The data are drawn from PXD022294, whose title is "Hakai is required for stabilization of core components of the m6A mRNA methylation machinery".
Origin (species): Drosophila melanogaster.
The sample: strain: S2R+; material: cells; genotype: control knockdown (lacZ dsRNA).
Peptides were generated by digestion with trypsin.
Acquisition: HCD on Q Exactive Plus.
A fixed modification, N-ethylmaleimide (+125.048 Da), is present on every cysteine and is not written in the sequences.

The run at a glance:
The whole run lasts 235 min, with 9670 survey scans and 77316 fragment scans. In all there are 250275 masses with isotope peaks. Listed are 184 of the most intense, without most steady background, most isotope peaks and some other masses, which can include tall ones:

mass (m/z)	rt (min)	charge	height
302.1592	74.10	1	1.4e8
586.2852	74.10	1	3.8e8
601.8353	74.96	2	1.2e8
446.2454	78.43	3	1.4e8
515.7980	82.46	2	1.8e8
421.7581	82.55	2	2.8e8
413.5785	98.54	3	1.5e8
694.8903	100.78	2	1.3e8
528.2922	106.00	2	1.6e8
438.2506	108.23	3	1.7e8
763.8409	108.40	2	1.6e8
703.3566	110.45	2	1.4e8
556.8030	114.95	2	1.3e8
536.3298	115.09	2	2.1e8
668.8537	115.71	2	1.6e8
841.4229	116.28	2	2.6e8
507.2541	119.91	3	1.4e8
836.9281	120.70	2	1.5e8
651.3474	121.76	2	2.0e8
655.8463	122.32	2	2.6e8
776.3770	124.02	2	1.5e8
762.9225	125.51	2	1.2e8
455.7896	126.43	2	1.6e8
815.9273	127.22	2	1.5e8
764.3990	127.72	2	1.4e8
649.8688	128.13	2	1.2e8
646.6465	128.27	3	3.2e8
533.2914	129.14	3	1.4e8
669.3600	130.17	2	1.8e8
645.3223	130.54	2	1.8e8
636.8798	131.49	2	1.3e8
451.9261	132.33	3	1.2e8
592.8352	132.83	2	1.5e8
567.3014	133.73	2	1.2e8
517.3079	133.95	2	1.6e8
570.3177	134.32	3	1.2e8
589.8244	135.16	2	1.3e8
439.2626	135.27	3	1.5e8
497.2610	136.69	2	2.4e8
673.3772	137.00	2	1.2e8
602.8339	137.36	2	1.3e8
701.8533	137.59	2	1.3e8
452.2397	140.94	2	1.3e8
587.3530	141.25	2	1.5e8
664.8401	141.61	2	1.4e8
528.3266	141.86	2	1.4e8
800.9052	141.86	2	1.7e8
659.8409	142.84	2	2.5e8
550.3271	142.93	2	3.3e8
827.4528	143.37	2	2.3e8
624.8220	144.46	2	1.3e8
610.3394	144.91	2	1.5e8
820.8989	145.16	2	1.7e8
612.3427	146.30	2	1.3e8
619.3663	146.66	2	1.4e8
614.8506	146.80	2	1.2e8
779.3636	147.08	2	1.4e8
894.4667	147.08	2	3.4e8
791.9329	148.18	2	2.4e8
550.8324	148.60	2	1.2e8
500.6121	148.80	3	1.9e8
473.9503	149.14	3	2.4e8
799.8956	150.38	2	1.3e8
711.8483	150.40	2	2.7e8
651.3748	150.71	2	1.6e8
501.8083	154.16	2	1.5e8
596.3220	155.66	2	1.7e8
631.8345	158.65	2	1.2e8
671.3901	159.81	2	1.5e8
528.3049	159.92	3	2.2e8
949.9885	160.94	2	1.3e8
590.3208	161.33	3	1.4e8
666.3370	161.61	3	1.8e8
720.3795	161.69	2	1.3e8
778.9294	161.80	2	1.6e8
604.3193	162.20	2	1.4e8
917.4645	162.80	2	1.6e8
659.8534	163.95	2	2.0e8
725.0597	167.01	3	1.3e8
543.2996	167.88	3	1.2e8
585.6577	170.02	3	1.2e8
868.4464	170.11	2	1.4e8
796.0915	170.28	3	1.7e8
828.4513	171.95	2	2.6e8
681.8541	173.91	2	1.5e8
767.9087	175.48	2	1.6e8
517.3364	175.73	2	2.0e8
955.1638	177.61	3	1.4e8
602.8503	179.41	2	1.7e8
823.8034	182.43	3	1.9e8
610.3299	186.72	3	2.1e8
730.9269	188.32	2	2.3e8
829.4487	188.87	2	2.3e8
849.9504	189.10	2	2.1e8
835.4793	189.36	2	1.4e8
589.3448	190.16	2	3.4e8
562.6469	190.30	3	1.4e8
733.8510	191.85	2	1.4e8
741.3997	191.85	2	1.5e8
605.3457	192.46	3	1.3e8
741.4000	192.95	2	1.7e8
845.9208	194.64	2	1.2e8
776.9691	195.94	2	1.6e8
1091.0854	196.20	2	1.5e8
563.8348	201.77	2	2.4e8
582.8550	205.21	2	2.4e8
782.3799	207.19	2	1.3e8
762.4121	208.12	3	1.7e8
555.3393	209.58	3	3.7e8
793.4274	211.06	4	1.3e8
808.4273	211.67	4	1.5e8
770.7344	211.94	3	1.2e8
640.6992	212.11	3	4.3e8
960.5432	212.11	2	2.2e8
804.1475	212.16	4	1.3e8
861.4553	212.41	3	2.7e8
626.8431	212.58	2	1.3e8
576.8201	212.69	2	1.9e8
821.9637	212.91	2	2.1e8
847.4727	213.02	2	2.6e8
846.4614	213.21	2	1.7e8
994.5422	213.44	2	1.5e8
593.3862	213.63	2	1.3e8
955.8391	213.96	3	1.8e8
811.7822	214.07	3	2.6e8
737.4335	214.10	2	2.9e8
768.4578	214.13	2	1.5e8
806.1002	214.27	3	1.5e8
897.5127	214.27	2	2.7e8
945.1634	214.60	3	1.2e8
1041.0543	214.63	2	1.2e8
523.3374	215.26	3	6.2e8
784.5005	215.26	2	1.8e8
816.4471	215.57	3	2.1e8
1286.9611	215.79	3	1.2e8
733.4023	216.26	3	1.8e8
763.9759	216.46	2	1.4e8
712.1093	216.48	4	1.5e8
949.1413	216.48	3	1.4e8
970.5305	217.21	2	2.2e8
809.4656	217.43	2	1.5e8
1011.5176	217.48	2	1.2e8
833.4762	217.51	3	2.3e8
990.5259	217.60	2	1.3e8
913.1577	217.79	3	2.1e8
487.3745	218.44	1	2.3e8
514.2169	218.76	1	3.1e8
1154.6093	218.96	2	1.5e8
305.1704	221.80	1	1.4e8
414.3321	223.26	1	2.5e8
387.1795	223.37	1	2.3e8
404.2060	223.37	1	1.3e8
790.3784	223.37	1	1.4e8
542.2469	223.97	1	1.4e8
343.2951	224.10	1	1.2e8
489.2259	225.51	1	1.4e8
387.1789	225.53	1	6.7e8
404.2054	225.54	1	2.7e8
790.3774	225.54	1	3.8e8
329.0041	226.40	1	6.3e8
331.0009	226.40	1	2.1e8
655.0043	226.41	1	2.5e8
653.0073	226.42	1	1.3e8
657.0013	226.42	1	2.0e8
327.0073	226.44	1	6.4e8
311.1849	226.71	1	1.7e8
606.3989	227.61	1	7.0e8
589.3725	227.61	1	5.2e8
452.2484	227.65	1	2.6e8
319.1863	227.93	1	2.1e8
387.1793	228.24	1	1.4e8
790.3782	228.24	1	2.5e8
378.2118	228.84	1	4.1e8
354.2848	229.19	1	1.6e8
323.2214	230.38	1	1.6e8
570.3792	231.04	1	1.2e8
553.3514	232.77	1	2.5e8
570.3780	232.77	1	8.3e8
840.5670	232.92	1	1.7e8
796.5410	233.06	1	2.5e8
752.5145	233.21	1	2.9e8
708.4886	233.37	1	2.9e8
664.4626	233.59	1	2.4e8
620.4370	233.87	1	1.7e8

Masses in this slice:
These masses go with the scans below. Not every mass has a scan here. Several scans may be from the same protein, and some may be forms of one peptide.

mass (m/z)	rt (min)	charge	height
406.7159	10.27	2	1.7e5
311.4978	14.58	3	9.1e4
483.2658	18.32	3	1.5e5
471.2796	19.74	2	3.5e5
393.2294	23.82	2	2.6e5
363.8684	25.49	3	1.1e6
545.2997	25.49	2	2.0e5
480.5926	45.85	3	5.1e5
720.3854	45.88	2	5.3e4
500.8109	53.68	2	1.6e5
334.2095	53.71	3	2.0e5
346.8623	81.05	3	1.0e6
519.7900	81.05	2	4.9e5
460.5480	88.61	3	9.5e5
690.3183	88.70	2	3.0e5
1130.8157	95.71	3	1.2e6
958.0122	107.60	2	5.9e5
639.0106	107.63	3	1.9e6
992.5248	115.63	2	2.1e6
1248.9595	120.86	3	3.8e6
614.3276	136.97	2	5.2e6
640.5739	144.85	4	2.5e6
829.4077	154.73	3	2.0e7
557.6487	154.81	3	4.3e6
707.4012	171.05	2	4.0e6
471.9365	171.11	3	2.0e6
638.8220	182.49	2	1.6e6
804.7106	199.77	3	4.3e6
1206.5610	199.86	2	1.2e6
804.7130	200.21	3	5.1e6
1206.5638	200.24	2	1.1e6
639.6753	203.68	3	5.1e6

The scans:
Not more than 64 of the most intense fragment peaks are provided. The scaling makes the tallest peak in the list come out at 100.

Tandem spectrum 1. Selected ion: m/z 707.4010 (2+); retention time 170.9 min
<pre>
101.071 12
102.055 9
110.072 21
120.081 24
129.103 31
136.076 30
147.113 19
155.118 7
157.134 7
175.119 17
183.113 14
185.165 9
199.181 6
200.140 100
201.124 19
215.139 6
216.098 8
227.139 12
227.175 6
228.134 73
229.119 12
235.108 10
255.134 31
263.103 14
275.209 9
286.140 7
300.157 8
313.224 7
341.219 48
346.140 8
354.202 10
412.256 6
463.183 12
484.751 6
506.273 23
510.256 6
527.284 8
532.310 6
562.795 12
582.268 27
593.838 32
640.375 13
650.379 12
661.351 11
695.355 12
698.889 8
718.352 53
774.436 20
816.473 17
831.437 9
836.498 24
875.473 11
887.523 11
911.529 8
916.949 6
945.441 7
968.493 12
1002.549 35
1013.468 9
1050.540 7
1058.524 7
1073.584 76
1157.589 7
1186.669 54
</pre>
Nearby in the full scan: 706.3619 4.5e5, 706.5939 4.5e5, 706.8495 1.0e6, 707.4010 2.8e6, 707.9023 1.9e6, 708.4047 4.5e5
Best candidate: NLLADILEQEKK
Posterior probability: 99%
Peak assignments: 101.071 is imm. Q | 102.055 is imm. E | 129.103 is y1-H2O+ | 147.113 is y1+ | 199.181 is internal LL-CO | 200.140 is a2+ | 201.124 is internal DI-CO | 227.175 is internal LL | 228.134 is b2+ | 229.119 is internal DI | 275.209 is y2+ | 300.157 is internal LAD | 313.224 is a3+ | 341.219 is b3+ | 412.256 is b4+ | 510.256 is b5-NH3+ | 527.284 is b5+ | 532.310 is y4+ | 593.838 is y10++ | 650.379 is y11++ | 661.351 is y5+ | 698.889 is precursor-NH3++ | 774.436 is y6+ | 887.523 is y7+ | 1002.549 is y8+ | 1073.584 is y9+ | 1186.669 is y10+

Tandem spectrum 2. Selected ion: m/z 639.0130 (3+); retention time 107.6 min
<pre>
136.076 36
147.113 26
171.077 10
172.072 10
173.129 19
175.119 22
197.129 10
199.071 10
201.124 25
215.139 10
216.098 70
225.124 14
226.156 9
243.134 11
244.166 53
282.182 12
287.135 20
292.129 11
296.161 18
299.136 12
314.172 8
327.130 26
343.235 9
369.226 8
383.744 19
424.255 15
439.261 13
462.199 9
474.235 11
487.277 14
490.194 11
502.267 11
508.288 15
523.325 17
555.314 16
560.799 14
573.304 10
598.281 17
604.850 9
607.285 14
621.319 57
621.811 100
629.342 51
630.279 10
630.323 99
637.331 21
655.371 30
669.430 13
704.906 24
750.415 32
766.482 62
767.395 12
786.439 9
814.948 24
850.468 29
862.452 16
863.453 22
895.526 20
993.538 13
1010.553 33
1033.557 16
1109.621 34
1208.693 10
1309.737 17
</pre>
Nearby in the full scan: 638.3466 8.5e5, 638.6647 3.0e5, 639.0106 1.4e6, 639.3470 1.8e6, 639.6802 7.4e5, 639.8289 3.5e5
Best candidate: TNAGYVTVVDEPPTKVPK
Posterior probability: 99%
Peak assignments: 136.076 is imm. Y | 147.113 is y1+ | 173.129 is internal VT-CO | 197.129 is internal VP | 199.071 is b2-NH3+ | 201.124 is internal VT | 216.098 is b2+ | 226.156 is y2-H2O+ | 244.166 is y2+ | 287.135 is b3+ | 292.129 is internal AGY | 296.161 is internal PPT | 314.172 is internal VVD | 327.130 is b4-NH3+ | 343.235 is y3+ | 383.744 is y7++ | 424.255 is internal PPTK | 439.261 is y8-H2O++ | 490.194 is b5-NH3+ | 523.325 is internal PPTKV | 555.314 is y10++ | 604.850 is y11++ | 655.371 is y12++ | 669.430 is y6+ | 704.906 is y13++ | 766.482 is y7+ | 786.439 is y14++ | 814.948 is y15++ | 850.468 is y16++ | 895.526 is y8+ | 1010.553 is y9+ | 1109.621 is y10+ | 1208.693 is y11+ | 1309.737 is y12+

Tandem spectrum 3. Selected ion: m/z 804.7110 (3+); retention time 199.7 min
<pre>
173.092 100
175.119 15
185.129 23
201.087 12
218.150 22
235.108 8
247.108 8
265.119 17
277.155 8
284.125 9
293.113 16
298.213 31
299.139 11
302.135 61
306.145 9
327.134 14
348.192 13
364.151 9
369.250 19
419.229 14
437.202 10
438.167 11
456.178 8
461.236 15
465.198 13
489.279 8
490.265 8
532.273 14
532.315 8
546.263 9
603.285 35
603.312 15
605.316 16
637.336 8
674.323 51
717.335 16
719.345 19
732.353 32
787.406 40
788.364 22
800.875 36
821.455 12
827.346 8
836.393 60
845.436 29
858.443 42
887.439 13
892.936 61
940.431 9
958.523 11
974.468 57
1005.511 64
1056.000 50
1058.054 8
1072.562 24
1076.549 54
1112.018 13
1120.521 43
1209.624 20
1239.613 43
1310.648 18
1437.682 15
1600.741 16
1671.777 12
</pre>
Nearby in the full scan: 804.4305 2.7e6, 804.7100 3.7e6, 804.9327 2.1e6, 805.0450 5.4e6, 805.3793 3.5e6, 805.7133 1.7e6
Best candidate: TAEYYLAYCHNLLEAANEAK
Posterior probability: 99%
Peak assignments: 173.092 is b2+ | 201.087 is internal AE | 218.150 is y2+ | 235.108 is internal AY | 265.119 is internal EY-CO | 277.155 is internal YL | 284.125 is b3-H2O+ | 293.113 is internal EY | 299.139 is internal YY-CO | 302.135 is b3+ | 327.134 is internal YY | 348.192 is internal YLA | 364.151 is internal AEY | 437.202 is a4+ | 438.167 is internal EYY-H2O | 456.178 is internal EYY | 461.236 is y4+ | 465.198 is b4+ | 532.273 is y5+ | 603.312 is y6+ | 605.316 is y11++ | 719.345 is y12++ | 732.353 is y7+ | 800.875 is y13++ | 836.393 is y14++ | 845.436 is y8+ | 892.936 is y15++ | 958.523 is y9+ | 974.468 is y16++ | 1056.000 is y17++ | 1072.562 is y10+ | 1112.018 is y18-NH3++ | 1120.521 is y18++ | 1209.624 is y11+ | 1437.682 is y12+ | 1600.741 is y13+ | 1671.777 is y14+
Probable co-eluting peptide: ALLAYAFALAGNQER, 2+, precursor 804.43. Ions: 175.119 is y1+ | 185.129 is b2+ | 298.213 is b3+ | 369.250 is b4+ | 532.315 is b5+ | 546.263 is y4+ | 603.285 is y5+ | 674.323 is y6+ | 787.406 is y7+ | 821.455 is b8+ | 858.443 is y8+ | 1005.511 is y9+ | 1076.549 is y10+ | 1239.613 is y11+ | 1310.648 is y12+

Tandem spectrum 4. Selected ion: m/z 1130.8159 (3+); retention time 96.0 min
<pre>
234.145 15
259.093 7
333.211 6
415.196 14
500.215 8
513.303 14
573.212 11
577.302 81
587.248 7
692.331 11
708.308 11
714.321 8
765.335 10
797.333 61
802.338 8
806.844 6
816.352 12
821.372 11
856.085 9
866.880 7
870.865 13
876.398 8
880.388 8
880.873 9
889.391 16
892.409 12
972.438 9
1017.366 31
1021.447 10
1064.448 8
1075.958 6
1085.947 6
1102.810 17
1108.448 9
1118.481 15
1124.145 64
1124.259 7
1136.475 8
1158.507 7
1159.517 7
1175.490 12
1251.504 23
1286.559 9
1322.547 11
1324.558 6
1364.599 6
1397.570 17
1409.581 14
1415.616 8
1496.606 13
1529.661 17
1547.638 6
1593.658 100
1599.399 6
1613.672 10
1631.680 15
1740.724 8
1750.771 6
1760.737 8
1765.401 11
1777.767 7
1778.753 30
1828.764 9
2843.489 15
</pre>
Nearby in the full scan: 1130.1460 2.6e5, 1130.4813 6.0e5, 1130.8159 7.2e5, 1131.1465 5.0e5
Best candidate: unassigned
A peptide near this m/z would explain some peaks: QPAYGSQKEGEQEESFPSSADDEAEDPM(+15.99)VSK, 3+, precursor 1130.15. Ions: 234.145 is y2+ | 333.211 is y3+ | 577.302 is y5+ | 692.331 is y6+ | 821.372 is y7+ | 892.409 is y8+ | 1021.447 is y9+ | 1136.475 is y10+ | 1251.504 is y11+ | 1322.547 is y12+ | 1409.581 is y13+ | 1496.606 is y14+ | 1593.658 is y15+ | 1740.724 is y16+

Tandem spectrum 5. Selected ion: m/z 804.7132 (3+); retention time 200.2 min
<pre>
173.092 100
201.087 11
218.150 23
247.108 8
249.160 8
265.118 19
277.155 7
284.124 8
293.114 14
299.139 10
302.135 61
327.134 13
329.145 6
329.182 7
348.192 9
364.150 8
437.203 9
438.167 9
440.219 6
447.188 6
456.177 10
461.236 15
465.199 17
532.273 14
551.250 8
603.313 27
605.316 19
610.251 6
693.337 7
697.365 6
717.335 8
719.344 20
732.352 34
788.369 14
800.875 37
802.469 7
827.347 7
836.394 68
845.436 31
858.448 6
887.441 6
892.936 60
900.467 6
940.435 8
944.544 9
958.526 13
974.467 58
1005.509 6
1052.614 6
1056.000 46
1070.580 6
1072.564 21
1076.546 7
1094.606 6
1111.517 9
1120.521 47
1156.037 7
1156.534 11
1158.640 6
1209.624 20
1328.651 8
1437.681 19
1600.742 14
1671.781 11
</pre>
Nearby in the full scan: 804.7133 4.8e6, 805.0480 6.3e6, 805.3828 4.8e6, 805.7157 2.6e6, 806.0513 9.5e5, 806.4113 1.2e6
Same precursor as scan 3 and at about the same time. Shared peaks include that scan's y13+, y13++, y14+, y14++, y15++, y16++, y17++ and y18++.
Best candidate: TAEYYLAYCHNLLEAANEAK
Posterior probability: 99%
Peak assignments: 173.092 is b2+ | 201.087 is internal AE | 218.150 is y2+ | 249.160 is internal YL-CO | 265.118 is internal EY-CO | 277.155 is internal YL | 284.124 is b3-H2O+ | 293.114 is internal EY | 299.139 is internal YY-CO | 302.135 is b3+ | 327.134 is internal YY | 329.182 is y3-H2O+ | 348.192 is internal YLA | 364.150 is internal AEY | 437.203 is a4+ | 438.167 is internal EYY-H2O | 440.219 is internal YYL | 447.188 is b4-H2O+ | 456.177 is internal EYY | 461.236 is y4+ | 465.199 is b4+ | 532.273 is y5+ | 603.313 is y6+ | 605.316 is y11++ | 610.251 is b5-H2O+ | 719.344 is y12++ | 732.352 is y7+ | 800.875 is y13++ | 836.394 is y14++ | 845.436 is y8+ | 892.936 is y15++ | 958.526 is y9+ | 974.467 is y16++ | 1056.000 is y17++ | 1072.564 is y10+ | 1111.517 is y18-H2O++ | 1120.521 is y18++ | 1156.037 is y19++ | 1156.534 is y19++ isotope | 1209.624 is y11+ | 1437.681 is y12+ | 1600.742 is y13+ | 1671.781 is y14+

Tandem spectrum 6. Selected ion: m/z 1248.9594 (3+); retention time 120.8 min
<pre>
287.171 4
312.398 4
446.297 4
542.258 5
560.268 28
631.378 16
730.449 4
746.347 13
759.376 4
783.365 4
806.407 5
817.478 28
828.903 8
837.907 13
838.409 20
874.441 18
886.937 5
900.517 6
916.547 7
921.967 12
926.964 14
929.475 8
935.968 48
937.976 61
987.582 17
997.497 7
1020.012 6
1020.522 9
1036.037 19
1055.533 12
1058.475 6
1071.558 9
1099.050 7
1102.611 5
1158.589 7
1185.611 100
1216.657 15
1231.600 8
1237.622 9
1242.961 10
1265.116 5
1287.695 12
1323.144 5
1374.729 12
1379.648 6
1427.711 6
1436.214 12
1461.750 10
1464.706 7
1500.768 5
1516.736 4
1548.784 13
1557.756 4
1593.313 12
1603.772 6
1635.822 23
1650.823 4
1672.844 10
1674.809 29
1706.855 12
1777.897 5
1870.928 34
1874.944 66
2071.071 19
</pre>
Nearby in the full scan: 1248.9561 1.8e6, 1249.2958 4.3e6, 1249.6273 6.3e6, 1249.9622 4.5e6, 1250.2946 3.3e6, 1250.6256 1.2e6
Best candidate: no confident match

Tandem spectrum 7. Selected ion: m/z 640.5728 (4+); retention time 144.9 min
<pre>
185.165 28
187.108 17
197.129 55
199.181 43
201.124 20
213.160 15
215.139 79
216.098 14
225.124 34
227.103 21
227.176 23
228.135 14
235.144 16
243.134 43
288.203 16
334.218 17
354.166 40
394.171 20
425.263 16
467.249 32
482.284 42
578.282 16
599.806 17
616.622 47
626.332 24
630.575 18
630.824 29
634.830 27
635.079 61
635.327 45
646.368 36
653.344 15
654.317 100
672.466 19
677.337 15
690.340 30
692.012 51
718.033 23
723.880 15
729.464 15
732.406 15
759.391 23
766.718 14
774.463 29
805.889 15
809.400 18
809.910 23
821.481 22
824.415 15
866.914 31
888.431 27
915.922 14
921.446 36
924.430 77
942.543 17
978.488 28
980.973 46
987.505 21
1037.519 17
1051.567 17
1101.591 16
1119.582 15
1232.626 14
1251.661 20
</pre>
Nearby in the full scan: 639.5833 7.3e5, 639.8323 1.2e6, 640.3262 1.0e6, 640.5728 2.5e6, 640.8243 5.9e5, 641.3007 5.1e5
Best candidate: ELELLLDDGDGRDEKQHFSLTK picked at isotope +1
Posterior probability: 90%
Peak assignments: 215.139 is a2+ | 225.124 is b2-H2O+ | 243.134 is b2+ | 354.166 is b3-H2O+ | 467.249 is b4-H2O+ | 578.282 is y15+++ | 616.622 is y16+++ | 654.317 is y17+++ | 692.012 is y18+++ | 732.406 is y6+ | 809.400 is y14++ | 866.914 is y15++ | 915.922 is y16-NH3++ | 924.430 is y16++ | 980.973 is y17++ | 1037.519 is y18++ | 1232.626 is y10+

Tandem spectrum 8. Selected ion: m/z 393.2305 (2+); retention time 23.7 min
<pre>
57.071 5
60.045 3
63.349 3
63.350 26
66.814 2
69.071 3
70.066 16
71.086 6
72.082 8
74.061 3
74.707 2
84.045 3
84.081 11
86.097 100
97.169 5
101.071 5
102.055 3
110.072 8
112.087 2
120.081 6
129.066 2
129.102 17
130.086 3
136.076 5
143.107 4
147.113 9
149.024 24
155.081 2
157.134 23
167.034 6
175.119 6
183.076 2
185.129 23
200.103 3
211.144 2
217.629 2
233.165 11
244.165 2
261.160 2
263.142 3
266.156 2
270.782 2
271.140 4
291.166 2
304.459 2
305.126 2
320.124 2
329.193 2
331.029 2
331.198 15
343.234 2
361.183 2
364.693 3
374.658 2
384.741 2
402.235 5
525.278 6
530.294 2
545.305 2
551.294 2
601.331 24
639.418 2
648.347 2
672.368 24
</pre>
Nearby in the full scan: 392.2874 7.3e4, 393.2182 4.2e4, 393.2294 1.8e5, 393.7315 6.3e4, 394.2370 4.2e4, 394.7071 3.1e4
Best candidate: IAAQAPSK
Posterior probability: 99%
Peak assignments: 60.045 is imm. S | 70.066 is imm. P | 84.045 is imm. Q-NH3 | 84.081 is imm. K-NH3 | 86.097 is imm. L/I | 101.071 is imm. Q | 129.102 is y1-H2O+ | 130.086 is y1-NH3+ | 147.113 is y1+ | 157.134 is a2+ | 185.129 is b2+ | 200.103 is internal AQ | 271.140 is internal AAQ | 331.198 is y3+ | 402.235 is y4+ | 530.294 is y5+ | 601.331 is y6+ | 672.368 is y7+

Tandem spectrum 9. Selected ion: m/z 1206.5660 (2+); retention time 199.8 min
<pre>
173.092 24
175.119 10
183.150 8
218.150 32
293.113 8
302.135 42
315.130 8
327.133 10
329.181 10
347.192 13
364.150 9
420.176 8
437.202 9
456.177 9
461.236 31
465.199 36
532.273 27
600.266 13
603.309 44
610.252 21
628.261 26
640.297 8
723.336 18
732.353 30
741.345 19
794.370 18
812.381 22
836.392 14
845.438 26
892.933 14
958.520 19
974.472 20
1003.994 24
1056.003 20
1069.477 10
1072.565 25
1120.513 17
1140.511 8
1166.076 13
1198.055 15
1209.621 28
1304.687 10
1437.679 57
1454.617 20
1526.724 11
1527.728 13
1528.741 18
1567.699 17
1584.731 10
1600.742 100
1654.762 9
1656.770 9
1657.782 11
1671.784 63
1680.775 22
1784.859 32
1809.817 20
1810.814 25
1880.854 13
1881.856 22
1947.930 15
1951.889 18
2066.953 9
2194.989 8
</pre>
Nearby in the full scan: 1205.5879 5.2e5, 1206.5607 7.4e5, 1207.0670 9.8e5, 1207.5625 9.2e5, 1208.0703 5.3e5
The same neutral mass as scan 5, in a different charge state and at about the same time. The peaks in common include scan 5's y12+, y13+, y14+, y14++, y15++, y16++, y17++ and y18++.
Best candidate: TAEYYLAYCHNLLEAANEAK
Posterior probability: 99%
Peak assignments: 173.092 is b2+ | 218.150 is y2+ | 293.113 is internal EY | 302.135 is b3+ | 315.130 is internal ANE | 327.133 is internal YY | 329.181 is y3-H2O+ | 347.192 is y3+ | 364.150 is internal AEY | 437.202 is a4+ | 456.177 is internal EYY | 461.236 is y4+ | 465.199 is b4+ | 532.273 is y5+ | 600.266 is a5+ | 603.309 is y6+ | 610.252 is b5-H2O+ | 628.261 is b5+ | 723.336 is b6-H2O+ | 732.353 is y7+ | 741.345 is b6+ | 794.370 is b7-H2O+ | 812.381 is b7+ | 836.392 is y14++ | 845.438 is y8+ | 892.933 is y15++ | 958.520 is y9+ | 974.472 is y16++ | 1056.003 is y17++ | 1072.565 is y10+ | 1120.513 is y18++ | 1198.055 is precursor-NH3++ | 1209.621 is y11+ | 1437.679 is y12+ | 1454.617 is b11+ | 1567.699 is b12+ | 1600.742 is y13+ | 1654.762 is y14-NH3+ | 1671.784 is y14+ | 1680.775 is b13+ | 1784.859 is y15+ | 1809.817 is b14+ | 1810.814 is b14+ isotope | 1880.854 is b15+ | 1881.856 is b15+ isotope | 1947.930 is y16+ | 1951.889 is b16+ | 2194.989 is b18+

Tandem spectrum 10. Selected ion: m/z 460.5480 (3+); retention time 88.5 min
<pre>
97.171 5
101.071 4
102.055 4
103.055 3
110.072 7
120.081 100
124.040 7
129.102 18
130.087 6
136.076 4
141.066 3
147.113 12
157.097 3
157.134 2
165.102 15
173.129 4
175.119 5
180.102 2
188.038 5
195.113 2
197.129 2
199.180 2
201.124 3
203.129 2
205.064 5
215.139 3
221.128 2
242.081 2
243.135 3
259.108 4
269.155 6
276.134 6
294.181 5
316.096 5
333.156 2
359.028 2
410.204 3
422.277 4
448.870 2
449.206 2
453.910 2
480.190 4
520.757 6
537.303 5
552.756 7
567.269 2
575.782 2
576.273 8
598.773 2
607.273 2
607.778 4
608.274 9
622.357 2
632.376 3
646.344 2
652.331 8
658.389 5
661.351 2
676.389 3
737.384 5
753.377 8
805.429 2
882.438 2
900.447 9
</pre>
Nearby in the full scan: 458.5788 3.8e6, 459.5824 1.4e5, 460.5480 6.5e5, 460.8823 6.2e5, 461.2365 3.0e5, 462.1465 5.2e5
Best candidate: FQGM(+15.99)FTDDKFK
Posterior probability: 99%
Peak assignments: 101.071 is imm. Q | 120.081 is imm. F | 129.102 is y1-H2O+ | 130.087 is y1-NH3+ | 147.113 is y1+ | 203.129 is y3-NH3++ | 205.064 is internal GM(+15.99) | 259.108 is b2-NH3+ | 269.155 is y4++ | 276.134 is b2+ | 294.181 is y2+ | 333.156 is b3+ | 422.277 is y3+ | 480.190 is b4+ | 520.757 is y9-CH4SO++ | 537.303 is y4+ | 552.756 is y9++ | 607.778 is y10-H2O++ | 608.274 is y10-NH3++ | 652.331 is y5+ | 753.377 is y6+ | 882.438 is y7-H2O+ | 900.447 is y7+

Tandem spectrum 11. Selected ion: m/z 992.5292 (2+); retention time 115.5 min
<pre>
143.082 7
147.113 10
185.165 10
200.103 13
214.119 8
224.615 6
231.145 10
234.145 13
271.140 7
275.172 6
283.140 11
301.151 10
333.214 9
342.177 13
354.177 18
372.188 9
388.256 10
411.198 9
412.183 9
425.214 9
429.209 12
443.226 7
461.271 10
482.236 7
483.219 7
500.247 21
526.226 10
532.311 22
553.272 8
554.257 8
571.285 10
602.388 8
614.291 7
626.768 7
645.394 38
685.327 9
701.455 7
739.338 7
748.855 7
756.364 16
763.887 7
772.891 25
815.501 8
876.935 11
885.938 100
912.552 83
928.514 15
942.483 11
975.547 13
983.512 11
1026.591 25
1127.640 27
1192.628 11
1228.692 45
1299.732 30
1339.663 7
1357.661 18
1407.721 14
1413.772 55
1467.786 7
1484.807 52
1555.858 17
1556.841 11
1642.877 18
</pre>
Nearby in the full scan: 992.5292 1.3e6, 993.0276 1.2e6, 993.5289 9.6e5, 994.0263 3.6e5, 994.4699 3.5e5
Best candidate: AAAQSAANATTNPGILAQVSK
Posterior probability: 99%
Peak assignments: 143.082 is b2+ | 147.113 is y1+ | 200.103 is internal AQ | 214.119 is b3+ | 234.145 is y2+ | 271.140 is internal AAQ | 333.214 is y3+ | 342.177 is b4+ | 411.198 is b5-H2O+ | 412.183 is b5-NH3+ | 429.209 is b5+ | 461.271 is y4+ | 482.236 is b6-H2O+ | 483.219 is b6-NH3+ | 500.247 is b6+ | 532.311 is y5+ | 553.272 is b7-H2O+ | 554.257 is b7-NH3+ | 571.285 is b7+ | 645.394 is y6+ | 685.327 is b8+ | 739.338 is b9-NH3+ | 756.364 is b9+ | 815.501 is y8+ | 912.552 is y9+ | 1026.591 is y10+ | 1127.640 is y11+ | 1228.692 is y12+ | 1299.732 is y13+ | 1339.663 is b15+ | 1413.772 is y14+ | 1467.786 is y15-NH3+ | 1484.807 is y15+ | 1555.858 is y16+ | 1642.877 is y17+

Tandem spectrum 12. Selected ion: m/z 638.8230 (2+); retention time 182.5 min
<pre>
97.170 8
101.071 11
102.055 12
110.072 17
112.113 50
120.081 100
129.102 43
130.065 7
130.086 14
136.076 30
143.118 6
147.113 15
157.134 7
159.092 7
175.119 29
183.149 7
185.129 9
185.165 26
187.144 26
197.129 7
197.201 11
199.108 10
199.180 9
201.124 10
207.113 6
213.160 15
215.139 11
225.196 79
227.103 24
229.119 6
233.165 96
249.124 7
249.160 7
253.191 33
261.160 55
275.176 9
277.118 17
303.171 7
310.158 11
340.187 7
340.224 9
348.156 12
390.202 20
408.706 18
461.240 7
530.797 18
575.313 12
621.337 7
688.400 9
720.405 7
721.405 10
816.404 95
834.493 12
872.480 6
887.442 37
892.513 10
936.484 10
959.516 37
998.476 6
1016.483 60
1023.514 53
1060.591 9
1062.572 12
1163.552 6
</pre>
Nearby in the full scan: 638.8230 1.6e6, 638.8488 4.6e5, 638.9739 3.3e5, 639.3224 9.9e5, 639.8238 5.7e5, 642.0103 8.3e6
Best candidate: LFEAPSFFYR
Posterior probability: 99%
Peak assignments: 102.055 is imm. E | 120.081 is imm. F | 136.076 is imm. Y | 175.119 is y1+ | 233.165 is a2+ | 249.124 is internal FE-CO | 261.160 is b2+ | 277.118 is internal FE | 348.156 is internal FEA | 390.202 is b3+ | 408.706 is y6++ | 461.240 is b4+ | 816.404 is y6+ | 887.442 is y7+ | 998.476 is y8-H2O+ | 1016.483 is y8+ | 1163.552 is y9+

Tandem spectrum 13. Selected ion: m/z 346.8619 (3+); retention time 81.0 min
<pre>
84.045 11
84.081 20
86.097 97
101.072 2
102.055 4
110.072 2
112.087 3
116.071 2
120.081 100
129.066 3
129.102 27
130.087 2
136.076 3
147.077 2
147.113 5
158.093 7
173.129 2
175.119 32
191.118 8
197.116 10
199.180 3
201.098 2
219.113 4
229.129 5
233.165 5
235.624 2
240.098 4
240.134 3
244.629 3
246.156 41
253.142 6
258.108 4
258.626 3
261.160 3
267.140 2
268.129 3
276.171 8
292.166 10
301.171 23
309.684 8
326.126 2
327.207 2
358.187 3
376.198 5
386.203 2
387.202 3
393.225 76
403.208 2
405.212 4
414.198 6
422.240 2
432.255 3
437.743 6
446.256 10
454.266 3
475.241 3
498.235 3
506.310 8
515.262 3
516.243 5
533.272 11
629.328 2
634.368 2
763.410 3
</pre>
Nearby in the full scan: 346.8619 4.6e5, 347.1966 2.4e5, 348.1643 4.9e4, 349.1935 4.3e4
Best candidate: FKEQIFAR
Posterior probability: 99%
Peak assignments: 84.045 is imm. E-H2O | 84.081 is imm. K-NH3 | 86.097 is imm. L/I | 101.072 is imm. Q | 102.055 is imm. E | 112.087 is imm. R-NH3 | 120.081 is imm. F | 158.093 is y1-NH3+ | 175.119 is y1+ | 191.118 is internal FA-CO | 197.116 is y3++ | 219.113 is internal FA | 229.129 is y2-NH3+ | 233.165 is internal IF-CO | 240.098 is internal EQ-H2O | 246.156 is y2+ | 258.108 is internal EQ | 258.626 is b4-NH3++ | 261.160 is internal IF | 267.140 is b4++ | 276.171 is b2+ | 376.198 is y3-NH3+ | 386.203 is internal KEQ | 387.202 is b3-H2O+ | 393.225 is y3+ | 405.212 is b3+ | 437.743 is y7-NH3++ | 446.256 is y7++ | 506.310 is y4+ | 515.262 is b4-H2O+ | 516.243 is b4-NH3+ | 533.272 is b4+ | 629.328 is b5-NH3+ | 634.368 is y5+ | 763.410 is y6+

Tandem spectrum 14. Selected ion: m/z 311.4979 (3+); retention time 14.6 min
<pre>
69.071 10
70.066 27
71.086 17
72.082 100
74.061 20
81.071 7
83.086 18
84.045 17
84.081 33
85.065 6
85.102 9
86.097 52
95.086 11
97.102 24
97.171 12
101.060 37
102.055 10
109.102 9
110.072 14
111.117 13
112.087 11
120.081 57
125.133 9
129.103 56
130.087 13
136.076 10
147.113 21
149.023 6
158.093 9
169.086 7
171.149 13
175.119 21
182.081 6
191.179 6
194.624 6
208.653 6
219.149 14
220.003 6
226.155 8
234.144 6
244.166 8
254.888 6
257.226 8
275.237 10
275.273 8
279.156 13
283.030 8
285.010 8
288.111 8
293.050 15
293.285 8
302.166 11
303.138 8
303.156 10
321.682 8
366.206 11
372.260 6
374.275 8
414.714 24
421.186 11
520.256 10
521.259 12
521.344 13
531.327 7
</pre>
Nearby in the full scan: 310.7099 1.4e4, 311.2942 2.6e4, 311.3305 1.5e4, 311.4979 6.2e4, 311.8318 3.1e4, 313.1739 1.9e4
Best candidate: SNAEDLRK
Posterior probability: 65%
Peak assignments: 74.061 is y1++ | 84.045 is imm. E-H2O | 84.081 is imm. K-NH3 | 86.097 is imm. L/I | 102.055 is imm. E | 112.087 is imm. R-NH3 | 129.103 is y1-H2O+ | 130.087 is y1-NH3+ | 147.113 is y1+ | 208.653 is y3++ | 321.682 is y5-H2O++ | 366.206 is y6++ | 414.714 is y7-NH3++ | 531.327 is y4+

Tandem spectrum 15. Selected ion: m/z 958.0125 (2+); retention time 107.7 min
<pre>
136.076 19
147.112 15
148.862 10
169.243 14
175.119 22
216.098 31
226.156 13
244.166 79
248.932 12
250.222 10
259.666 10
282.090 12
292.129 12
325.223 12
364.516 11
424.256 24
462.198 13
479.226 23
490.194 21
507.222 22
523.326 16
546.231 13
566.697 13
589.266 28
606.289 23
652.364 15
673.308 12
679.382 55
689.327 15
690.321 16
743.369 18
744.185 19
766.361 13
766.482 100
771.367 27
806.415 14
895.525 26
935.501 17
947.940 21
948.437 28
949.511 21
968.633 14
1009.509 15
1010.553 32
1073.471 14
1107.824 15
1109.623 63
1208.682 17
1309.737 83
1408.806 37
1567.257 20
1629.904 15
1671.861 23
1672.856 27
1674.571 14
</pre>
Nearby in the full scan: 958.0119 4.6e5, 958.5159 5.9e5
Same neutral mass as scan 2, in a different charge state and at about the same time. The peaks in common include that scan's y1+, y2+, y7+, y8+, y9+, y10+, y11+ and y12+.
Best candidate: TNAGYVTVVDEPPTKVPK
Posterior probability: 99%
Peak assignments: 136.076 is imm. Y | 147.112 is y1+ | 216.098 is b2+ | 226.156 is y2-H2O+ | 244.166 is y2+ | 292.129 is internal AGY | 325.223 is y3-H2O+ | 424.256 is internal PPTK | 479.226 is a5+ | 490.194 is b5-NH3+ | 507.222 is b5+ | 523.326 is internal PPTKV | 589.266 is b6-NH3+ | 606.289 is b6+ | 689.327 is b7-H2O+ | 766.482 is y7+ | 895.525 is y8+ | 1010.553 is y9+ | 1109.623 is y10+ | 1208.682 is y11+ | 1309.737 is y12+ | 1408.806 is y13+ | 1671.861 is b16+ | 1672.856 is b16+ isotope

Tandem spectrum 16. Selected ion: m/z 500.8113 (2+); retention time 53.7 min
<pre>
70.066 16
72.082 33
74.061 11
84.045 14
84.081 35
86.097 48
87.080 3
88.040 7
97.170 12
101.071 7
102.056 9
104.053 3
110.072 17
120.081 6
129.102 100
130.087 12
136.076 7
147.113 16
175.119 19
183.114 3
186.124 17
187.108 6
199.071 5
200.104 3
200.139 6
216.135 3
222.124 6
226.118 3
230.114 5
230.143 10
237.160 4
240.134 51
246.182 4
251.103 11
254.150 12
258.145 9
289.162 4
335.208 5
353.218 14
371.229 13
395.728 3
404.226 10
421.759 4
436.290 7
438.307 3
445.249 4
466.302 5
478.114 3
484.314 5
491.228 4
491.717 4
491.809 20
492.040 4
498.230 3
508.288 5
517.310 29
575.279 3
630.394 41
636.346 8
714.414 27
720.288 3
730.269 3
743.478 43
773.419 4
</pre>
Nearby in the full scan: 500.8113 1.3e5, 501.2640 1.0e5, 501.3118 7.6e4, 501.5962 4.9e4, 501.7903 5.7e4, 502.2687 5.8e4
Best candidate: EKIIIQTR
Posterior probability: 95%
Peak assignments: 74.061 is imm. T | 84.045 is imm. E-H2O | 84.081 is imm. K-NH3 | 86.097 is imm. L/I | 101.071 is imm. Q | 102.056 is a1+ | 175.119 is y1+ | 240.134 is b2-H2O+ | 258.145 is b2+ | 353.218 is b3-H2O+ | 371.229 is b3+ | 404.226 is y3+ | 436.290 is y7++ | 466.302 is b4-H2O+ | 484.314 is b4+ | 491.809 is precursor-H2O++ | 517.310 is y4+ | 630.394 is y5+ | 743.478 is y6+

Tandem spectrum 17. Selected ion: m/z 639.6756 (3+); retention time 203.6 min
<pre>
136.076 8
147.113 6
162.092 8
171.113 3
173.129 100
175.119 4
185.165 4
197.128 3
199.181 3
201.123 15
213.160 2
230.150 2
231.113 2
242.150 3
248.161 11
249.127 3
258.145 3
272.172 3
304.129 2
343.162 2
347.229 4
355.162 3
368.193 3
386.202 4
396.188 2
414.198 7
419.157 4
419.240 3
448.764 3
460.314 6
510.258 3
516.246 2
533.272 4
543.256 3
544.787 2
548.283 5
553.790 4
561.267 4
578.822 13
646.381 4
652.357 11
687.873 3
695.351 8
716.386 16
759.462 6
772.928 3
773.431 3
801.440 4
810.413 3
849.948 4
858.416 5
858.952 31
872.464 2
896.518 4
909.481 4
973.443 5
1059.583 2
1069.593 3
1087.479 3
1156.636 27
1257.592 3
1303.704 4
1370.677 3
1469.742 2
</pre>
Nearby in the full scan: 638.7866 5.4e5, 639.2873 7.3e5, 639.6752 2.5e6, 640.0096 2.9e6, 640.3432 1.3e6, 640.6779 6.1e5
Best candidate: no confident match

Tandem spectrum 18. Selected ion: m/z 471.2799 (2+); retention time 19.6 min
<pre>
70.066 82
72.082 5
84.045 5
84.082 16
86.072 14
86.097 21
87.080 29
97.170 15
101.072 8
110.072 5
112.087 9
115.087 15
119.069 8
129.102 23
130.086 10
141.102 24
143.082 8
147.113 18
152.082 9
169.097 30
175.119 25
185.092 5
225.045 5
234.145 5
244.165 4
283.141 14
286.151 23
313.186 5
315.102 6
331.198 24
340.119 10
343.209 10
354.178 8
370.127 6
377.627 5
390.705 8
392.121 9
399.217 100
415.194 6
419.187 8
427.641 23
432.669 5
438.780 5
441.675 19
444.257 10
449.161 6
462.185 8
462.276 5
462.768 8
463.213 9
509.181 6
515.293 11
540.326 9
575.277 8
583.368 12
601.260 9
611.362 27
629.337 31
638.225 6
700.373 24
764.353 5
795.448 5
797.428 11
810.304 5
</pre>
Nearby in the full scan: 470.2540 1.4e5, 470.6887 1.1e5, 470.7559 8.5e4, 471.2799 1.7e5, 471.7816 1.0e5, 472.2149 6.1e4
Best candidate: RIAAQAPSK
Posterior probability: 70%
Peak assignments: 70.066 is imm. P | 84.045 is imm. Q-NH3 | 84.082 is imm. K-NH3 | 86.097 is imm. L/I | 101.072 is imm. Q | 112.087 is imm. R-NH3 | 129.102 is y1-H2O+ | 130.086 is y1-NH3+ | 147.113 is y1+ | 234.145 is y2+ | 313.186 is y3-H2O+ | 331.198 is y3+ | 462.276 is precursor-H2O++ | 462.768 is precursor-NH3++ | 540.326 is b5+ | 583.368 is a6+ | 611.362 is b6+ | 795.448 is b8+
Probable co-eluting peptide: AAPANATPAR, 2+, precursor 470.25. Ions: 143.082 is b2+ | 175.119 is y1+ | 343.209 is y3+ | 444.257 is y4+ | 515.293 is y5+ | 629.337 is y6+ | 700.373 is y7+ | 797.428 is y8+

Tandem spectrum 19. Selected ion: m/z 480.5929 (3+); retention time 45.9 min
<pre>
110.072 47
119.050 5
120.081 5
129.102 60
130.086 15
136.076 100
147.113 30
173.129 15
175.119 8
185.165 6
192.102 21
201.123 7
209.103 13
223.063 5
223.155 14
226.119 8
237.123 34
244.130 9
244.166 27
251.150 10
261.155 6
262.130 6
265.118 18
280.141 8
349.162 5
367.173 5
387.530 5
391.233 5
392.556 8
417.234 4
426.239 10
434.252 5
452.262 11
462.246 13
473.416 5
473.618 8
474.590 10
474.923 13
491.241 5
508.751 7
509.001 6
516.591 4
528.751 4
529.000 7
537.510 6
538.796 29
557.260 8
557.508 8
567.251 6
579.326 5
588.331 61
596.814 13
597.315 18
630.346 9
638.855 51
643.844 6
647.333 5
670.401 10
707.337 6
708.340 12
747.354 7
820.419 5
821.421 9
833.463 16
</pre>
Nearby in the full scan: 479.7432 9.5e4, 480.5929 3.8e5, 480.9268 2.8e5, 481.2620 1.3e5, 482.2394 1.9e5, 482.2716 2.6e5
Best candidate: YTVDKYGRPVNK
Posterior probability: 99%
Peak assignments: 129.102 is y1-H2O+ | 130.086 is y1-NH3+ | 136.076 is imm. Y | 147.113 is y1+ | 173.129 is internal TV-CO | 201.123 is internal TV | 237.123 is a2+ | 244.130 is y2-NH3+ | 261.155 is y2+ | 265.118 is b2+ | 392.556 is y10+++ | 417.234 is y7++ | 426.239 is y11+++ | 474.590 is precursor-H2O+++ | 474.923 is precursor-H2O+++ isotope | 538.796 is y9++ | 579.326 is y10-H2O++ | 588.331 is y10++ | 630.346 is y11-NH3++ | 638.855 is y11++ | 647.333 is b11++ | 670.401 is y6+ | 833.463 is y7+

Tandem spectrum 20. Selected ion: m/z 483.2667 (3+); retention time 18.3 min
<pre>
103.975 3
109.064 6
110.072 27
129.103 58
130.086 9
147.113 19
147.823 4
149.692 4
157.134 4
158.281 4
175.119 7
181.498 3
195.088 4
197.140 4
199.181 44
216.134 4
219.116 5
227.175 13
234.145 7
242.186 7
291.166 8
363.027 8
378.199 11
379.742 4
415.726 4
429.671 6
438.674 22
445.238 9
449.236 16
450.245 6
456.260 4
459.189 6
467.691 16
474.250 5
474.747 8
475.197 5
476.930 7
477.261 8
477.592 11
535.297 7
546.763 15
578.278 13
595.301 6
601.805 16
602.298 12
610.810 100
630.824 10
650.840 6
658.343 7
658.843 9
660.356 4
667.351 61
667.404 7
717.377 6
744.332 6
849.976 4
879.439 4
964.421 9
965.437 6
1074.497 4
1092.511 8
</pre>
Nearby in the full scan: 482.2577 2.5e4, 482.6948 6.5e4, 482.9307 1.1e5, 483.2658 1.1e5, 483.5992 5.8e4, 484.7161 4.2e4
Best candidate: ILKKEEQEASGSK picked at isotope +1
Posterior probability: 99%
Peak assignments: 109.064 is y2-NH3++ | 129.103 is y1-H2O+ | 130.086 is y1-NH3+ | 147.113 is y1+ | 199.181 is a2+ | 216.134 is y2-H2O+ | 227.175 is b2+ | 234.145 is y2+ | 242.186 is b4++ | 291.166 is y3+ | 378.199 is y4+ | 445.238 is y12+++ | 449.236 is y5+ | 476.930 is precursor-H2O+++ | 477.261 is precursor-NH3+++ | 477.592 is precursor-NH3+++ isotope | 535.297 is b9++ | 546.763 is y10++ | 578.278 is y6+ | 601.805 is y11-H2O++ | 602.298 is y11-NH3++ | 610.810 is y11++ | 650.840 is b12++ | 658.343 is y12-H2O++ | 658.843 is y12-NH3++ | 667.351 is y12++ | 964.421 is y9+ | 1074.497 is y10-H2O+ | 1092.511 is y10+

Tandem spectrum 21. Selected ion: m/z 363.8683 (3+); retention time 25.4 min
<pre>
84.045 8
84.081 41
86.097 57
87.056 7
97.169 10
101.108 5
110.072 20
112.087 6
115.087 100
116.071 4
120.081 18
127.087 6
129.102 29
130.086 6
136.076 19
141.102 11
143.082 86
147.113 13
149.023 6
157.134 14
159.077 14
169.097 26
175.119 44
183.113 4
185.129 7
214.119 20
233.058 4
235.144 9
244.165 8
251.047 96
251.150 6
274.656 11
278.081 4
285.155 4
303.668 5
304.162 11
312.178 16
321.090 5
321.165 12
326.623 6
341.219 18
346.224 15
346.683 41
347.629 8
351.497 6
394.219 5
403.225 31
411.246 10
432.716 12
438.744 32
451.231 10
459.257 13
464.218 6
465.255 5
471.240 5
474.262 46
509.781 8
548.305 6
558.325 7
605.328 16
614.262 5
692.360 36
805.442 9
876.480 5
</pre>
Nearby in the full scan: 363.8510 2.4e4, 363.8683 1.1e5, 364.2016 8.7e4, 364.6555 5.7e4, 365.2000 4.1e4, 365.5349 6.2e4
Best candidate: AAAALSGHVHR
Posterior probability: 99%
Peak assignments: 86.097 is imm. L/I | 110.072 is imm. H | 112.087 is imm. R-NH3 | 115.087 is a2+ | 143.082 is b2+ | 157.134 is internal AL-CO | 175.119 is y1+ | 185.129 is internal AL | 214.119 is b3+ | 274.656 is y4++ | 285.155 is b4+ | 312.178 is y2+ | 346.683 is y6++ | 394.219 is y3-NH3+ | 403.225 is y7++ | 411.246 is y3+ | 438.744 is y8++ | 465.255 is y9-H2O++ | 474.262 is y9++ | 509.781 is y10++ | 548.305 is y4+ | 605.328 is y5+ | 692.360 is y6+ | 805.442 is y7+ | 876.480 is y8+

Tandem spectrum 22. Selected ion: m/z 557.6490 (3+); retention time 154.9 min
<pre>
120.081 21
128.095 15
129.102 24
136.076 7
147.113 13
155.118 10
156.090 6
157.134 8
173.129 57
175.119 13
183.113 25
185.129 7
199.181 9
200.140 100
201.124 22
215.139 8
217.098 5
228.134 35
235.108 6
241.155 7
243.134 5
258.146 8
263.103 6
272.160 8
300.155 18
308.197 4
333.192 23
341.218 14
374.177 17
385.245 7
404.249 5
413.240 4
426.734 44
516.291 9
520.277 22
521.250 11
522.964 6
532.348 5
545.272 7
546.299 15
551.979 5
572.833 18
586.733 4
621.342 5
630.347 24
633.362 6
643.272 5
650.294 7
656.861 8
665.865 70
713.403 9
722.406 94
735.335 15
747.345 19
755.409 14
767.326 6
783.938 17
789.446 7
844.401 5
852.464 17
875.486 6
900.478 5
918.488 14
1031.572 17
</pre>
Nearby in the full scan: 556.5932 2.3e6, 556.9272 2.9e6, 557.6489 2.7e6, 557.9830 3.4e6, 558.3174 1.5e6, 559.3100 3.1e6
Compared with scan 1, this peptide measures about 257.14 Da heavier. Recurring here: that scan's b2+, b3+ and y1+. Moved by the same mass, divided by the ion's charge: scan 1's y2+ to 532.348 (y4+ here), y4+ to 789.446 (y6+ here), y5+ to 918.488 (y7+ here), y6+ to 1031.572 (y8+ here), y10++ to 722.406 (y12++ here).
Best candidate: NLLADILEQEKKEK
Posterior probability: 99%
Peak assignments: 129.102 is y1-H2O+ | 147.113 is y1+ | 157.134 is internal LA-CO | 185.129 is internal LA | 200.140 is a2+ | 215.139 is internal LE-CO | 228.134 is b2+ | 243.134 is internal LE | 258.146 is y2-H2O+ | 300.155 is internal LAD | 341.218 is b3+ | 404.249 is y3+ | 413.240 is internal LLAD | 516.291 is y8++ | 532.348 is y4+ | 551.979 is precursor-NH3+++ | 572.833 is y9++ | 621.342 is y10-H2O++ | 630.347 is y10++ | 656.861 is y11-H2O++ | 665.865 is y11++ | 713.403 is y12-H2O++ | 722.406 is y12++ | 789.446 is y6+ | 900.478 is y7-H2O+ | 918.488 is y7+ | 1031.572 is y8+

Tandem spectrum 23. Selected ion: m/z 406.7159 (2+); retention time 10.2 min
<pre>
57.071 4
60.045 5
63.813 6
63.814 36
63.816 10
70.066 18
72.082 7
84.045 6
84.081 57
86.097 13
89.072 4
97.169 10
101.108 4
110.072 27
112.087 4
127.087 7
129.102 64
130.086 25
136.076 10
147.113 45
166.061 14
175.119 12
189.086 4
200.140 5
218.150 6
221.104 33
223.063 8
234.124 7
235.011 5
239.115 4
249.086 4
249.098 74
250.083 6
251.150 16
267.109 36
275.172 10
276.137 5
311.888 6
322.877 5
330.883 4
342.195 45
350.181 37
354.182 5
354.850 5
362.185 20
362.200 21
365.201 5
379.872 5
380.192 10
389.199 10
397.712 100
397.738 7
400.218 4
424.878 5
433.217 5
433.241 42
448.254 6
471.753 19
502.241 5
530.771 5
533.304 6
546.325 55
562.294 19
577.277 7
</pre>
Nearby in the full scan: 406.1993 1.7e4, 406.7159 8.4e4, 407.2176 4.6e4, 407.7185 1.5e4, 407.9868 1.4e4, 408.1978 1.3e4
Best candidate: EHLASGAK
Posterior probability: 99%
Peak assignments: 60.045 is imm. S | 84.045 is imm. E-H2O | 84.081 is imm. K-NH3 | 86.097 is imm. L/I | 101.108 is imm. K | 110.072 is imm. H | 129.102 is y1-H2O+ | 130.086 is y1-NH3+ | 147.113 is y1+ | 200.140 is y2-H2O+ | 218.150 is y2+ | 239.115 is a2+ | 249.098 is b2-H2O+ | 251.150 is internal HL | 267.109 is b2+ | 275.172 is y3+ | 342.195 is y7++ | 362.185 is b3-H2O+ | 362.200 is y4+ | 380.192 is b3+ | 397.712 is precursor-H2O++ | 433.217 is b4-H2O+ | 433.241 is y5+ | 546.325 is y6+ | 577.277 is b6-H2O+

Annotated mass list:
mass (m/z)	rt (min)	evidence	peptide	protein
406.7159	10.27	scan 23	EHLASGAK	sle
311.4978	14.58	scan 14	SNAEDLRK (uncertain)	EG:8D8.4, if the peptide is right
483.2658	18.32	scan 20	ILKKEEQEASGSK picked at isotope +1	EG:8D8.4
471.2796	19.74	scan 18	RIAAQAPSK (uncertain)	sle, if the peptide is right
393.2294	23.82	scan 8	IAAQAPSK	sle
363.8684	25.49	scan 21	AAAALSGHVHR	Flacc
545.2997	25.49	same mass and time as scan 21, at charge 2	AAAALSGHVHR	Flacc
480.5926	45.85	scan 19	YTVDKYGRPVNK	EG:8D8.4
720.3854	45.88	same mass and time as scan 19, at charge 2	YTVDKYGRPVNK	EG:8D8.4
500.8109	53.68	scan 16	EKIIIQTR	Flacc
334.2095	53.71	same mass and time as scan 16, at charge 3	EKIIIQTR	Flacc
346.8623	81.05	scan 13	FKEQIFAR	sle (or a close relative)
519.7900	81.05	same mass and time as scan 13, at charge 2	FKEQIFAR	sle (or a close relative)
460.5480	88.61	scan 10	FQGM(+15.99)FTDDKFK	EG:8D8.4
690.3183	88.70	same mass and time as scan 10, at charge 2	FQGM(+15.99)FTDDKFK	EG:8D8.4
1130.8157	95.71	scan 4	unknown	-
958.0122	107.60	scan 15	TNAGYVTVVDEPPTKVPK	sle
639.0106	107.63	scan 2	TNAGYVTVVDEPPTKVPK	sle
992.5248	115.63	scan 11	AAAQSAANATTNPGILAQVSK	Flacc
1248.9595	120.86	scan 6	unknown	-
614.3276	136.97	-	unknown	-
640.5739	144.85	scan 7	ELELLLDDGDGRDEKQHFSLTK picked at isotope +1	EG:8D8.4
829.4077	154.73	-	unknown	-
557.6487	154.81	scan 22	NLLADILEQEKKEK	EG:8D8.4
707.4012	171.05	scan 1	NLLADILEQEKK	EG:8D8.4
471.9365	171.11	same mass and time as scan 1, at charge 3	NLLADILEQEKK	EG:8D8.4
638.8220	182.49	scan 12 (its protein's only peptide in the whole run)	LFEAPSFFYR	hrg (rests on one peptide)
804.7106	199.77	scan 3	TAEYYLAYCHNLLEAANEAK	sle
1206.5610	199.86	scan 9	TAEYYLAYCHNLLEAANEAK	sle
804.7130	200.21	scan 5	TAEYYLAYCHNLLEAANEAK	sle
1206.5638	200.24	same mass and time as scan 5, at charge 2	TAEYYLAYCHNLLEAANEAK	sle
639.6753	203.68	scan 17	unknown	-

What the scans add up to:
- Scans 1, 7, 10, 19, 20 and 22: 6 peptides of LD23562p (EG:8D8.4, Q8MR29). These scans cover residues 86-96, 99-110, 497-510 and 633-667 of its 785 residues. Scan 14 may belong here too.
- Scans 2, 3, 5, 8, 9, 13, 15 and 23: 5 peptides of Protein slender lobes (sle, Q8INM3). These scans cover residues 1176-1195, 1201-1208, 1215-1222, 1326-1343 and 1411-1418 of its 1420 residues. 1 of the peptides could also come from a close relative. Scan 18 may belong here too.
- Scans 11, 16 and 21: 3 peptides of Fl(2)d-associated complex component (Flacc, Q9VWN4). These scans cover residues 144-154, 256-263 and 802-822 of its 1150 residues.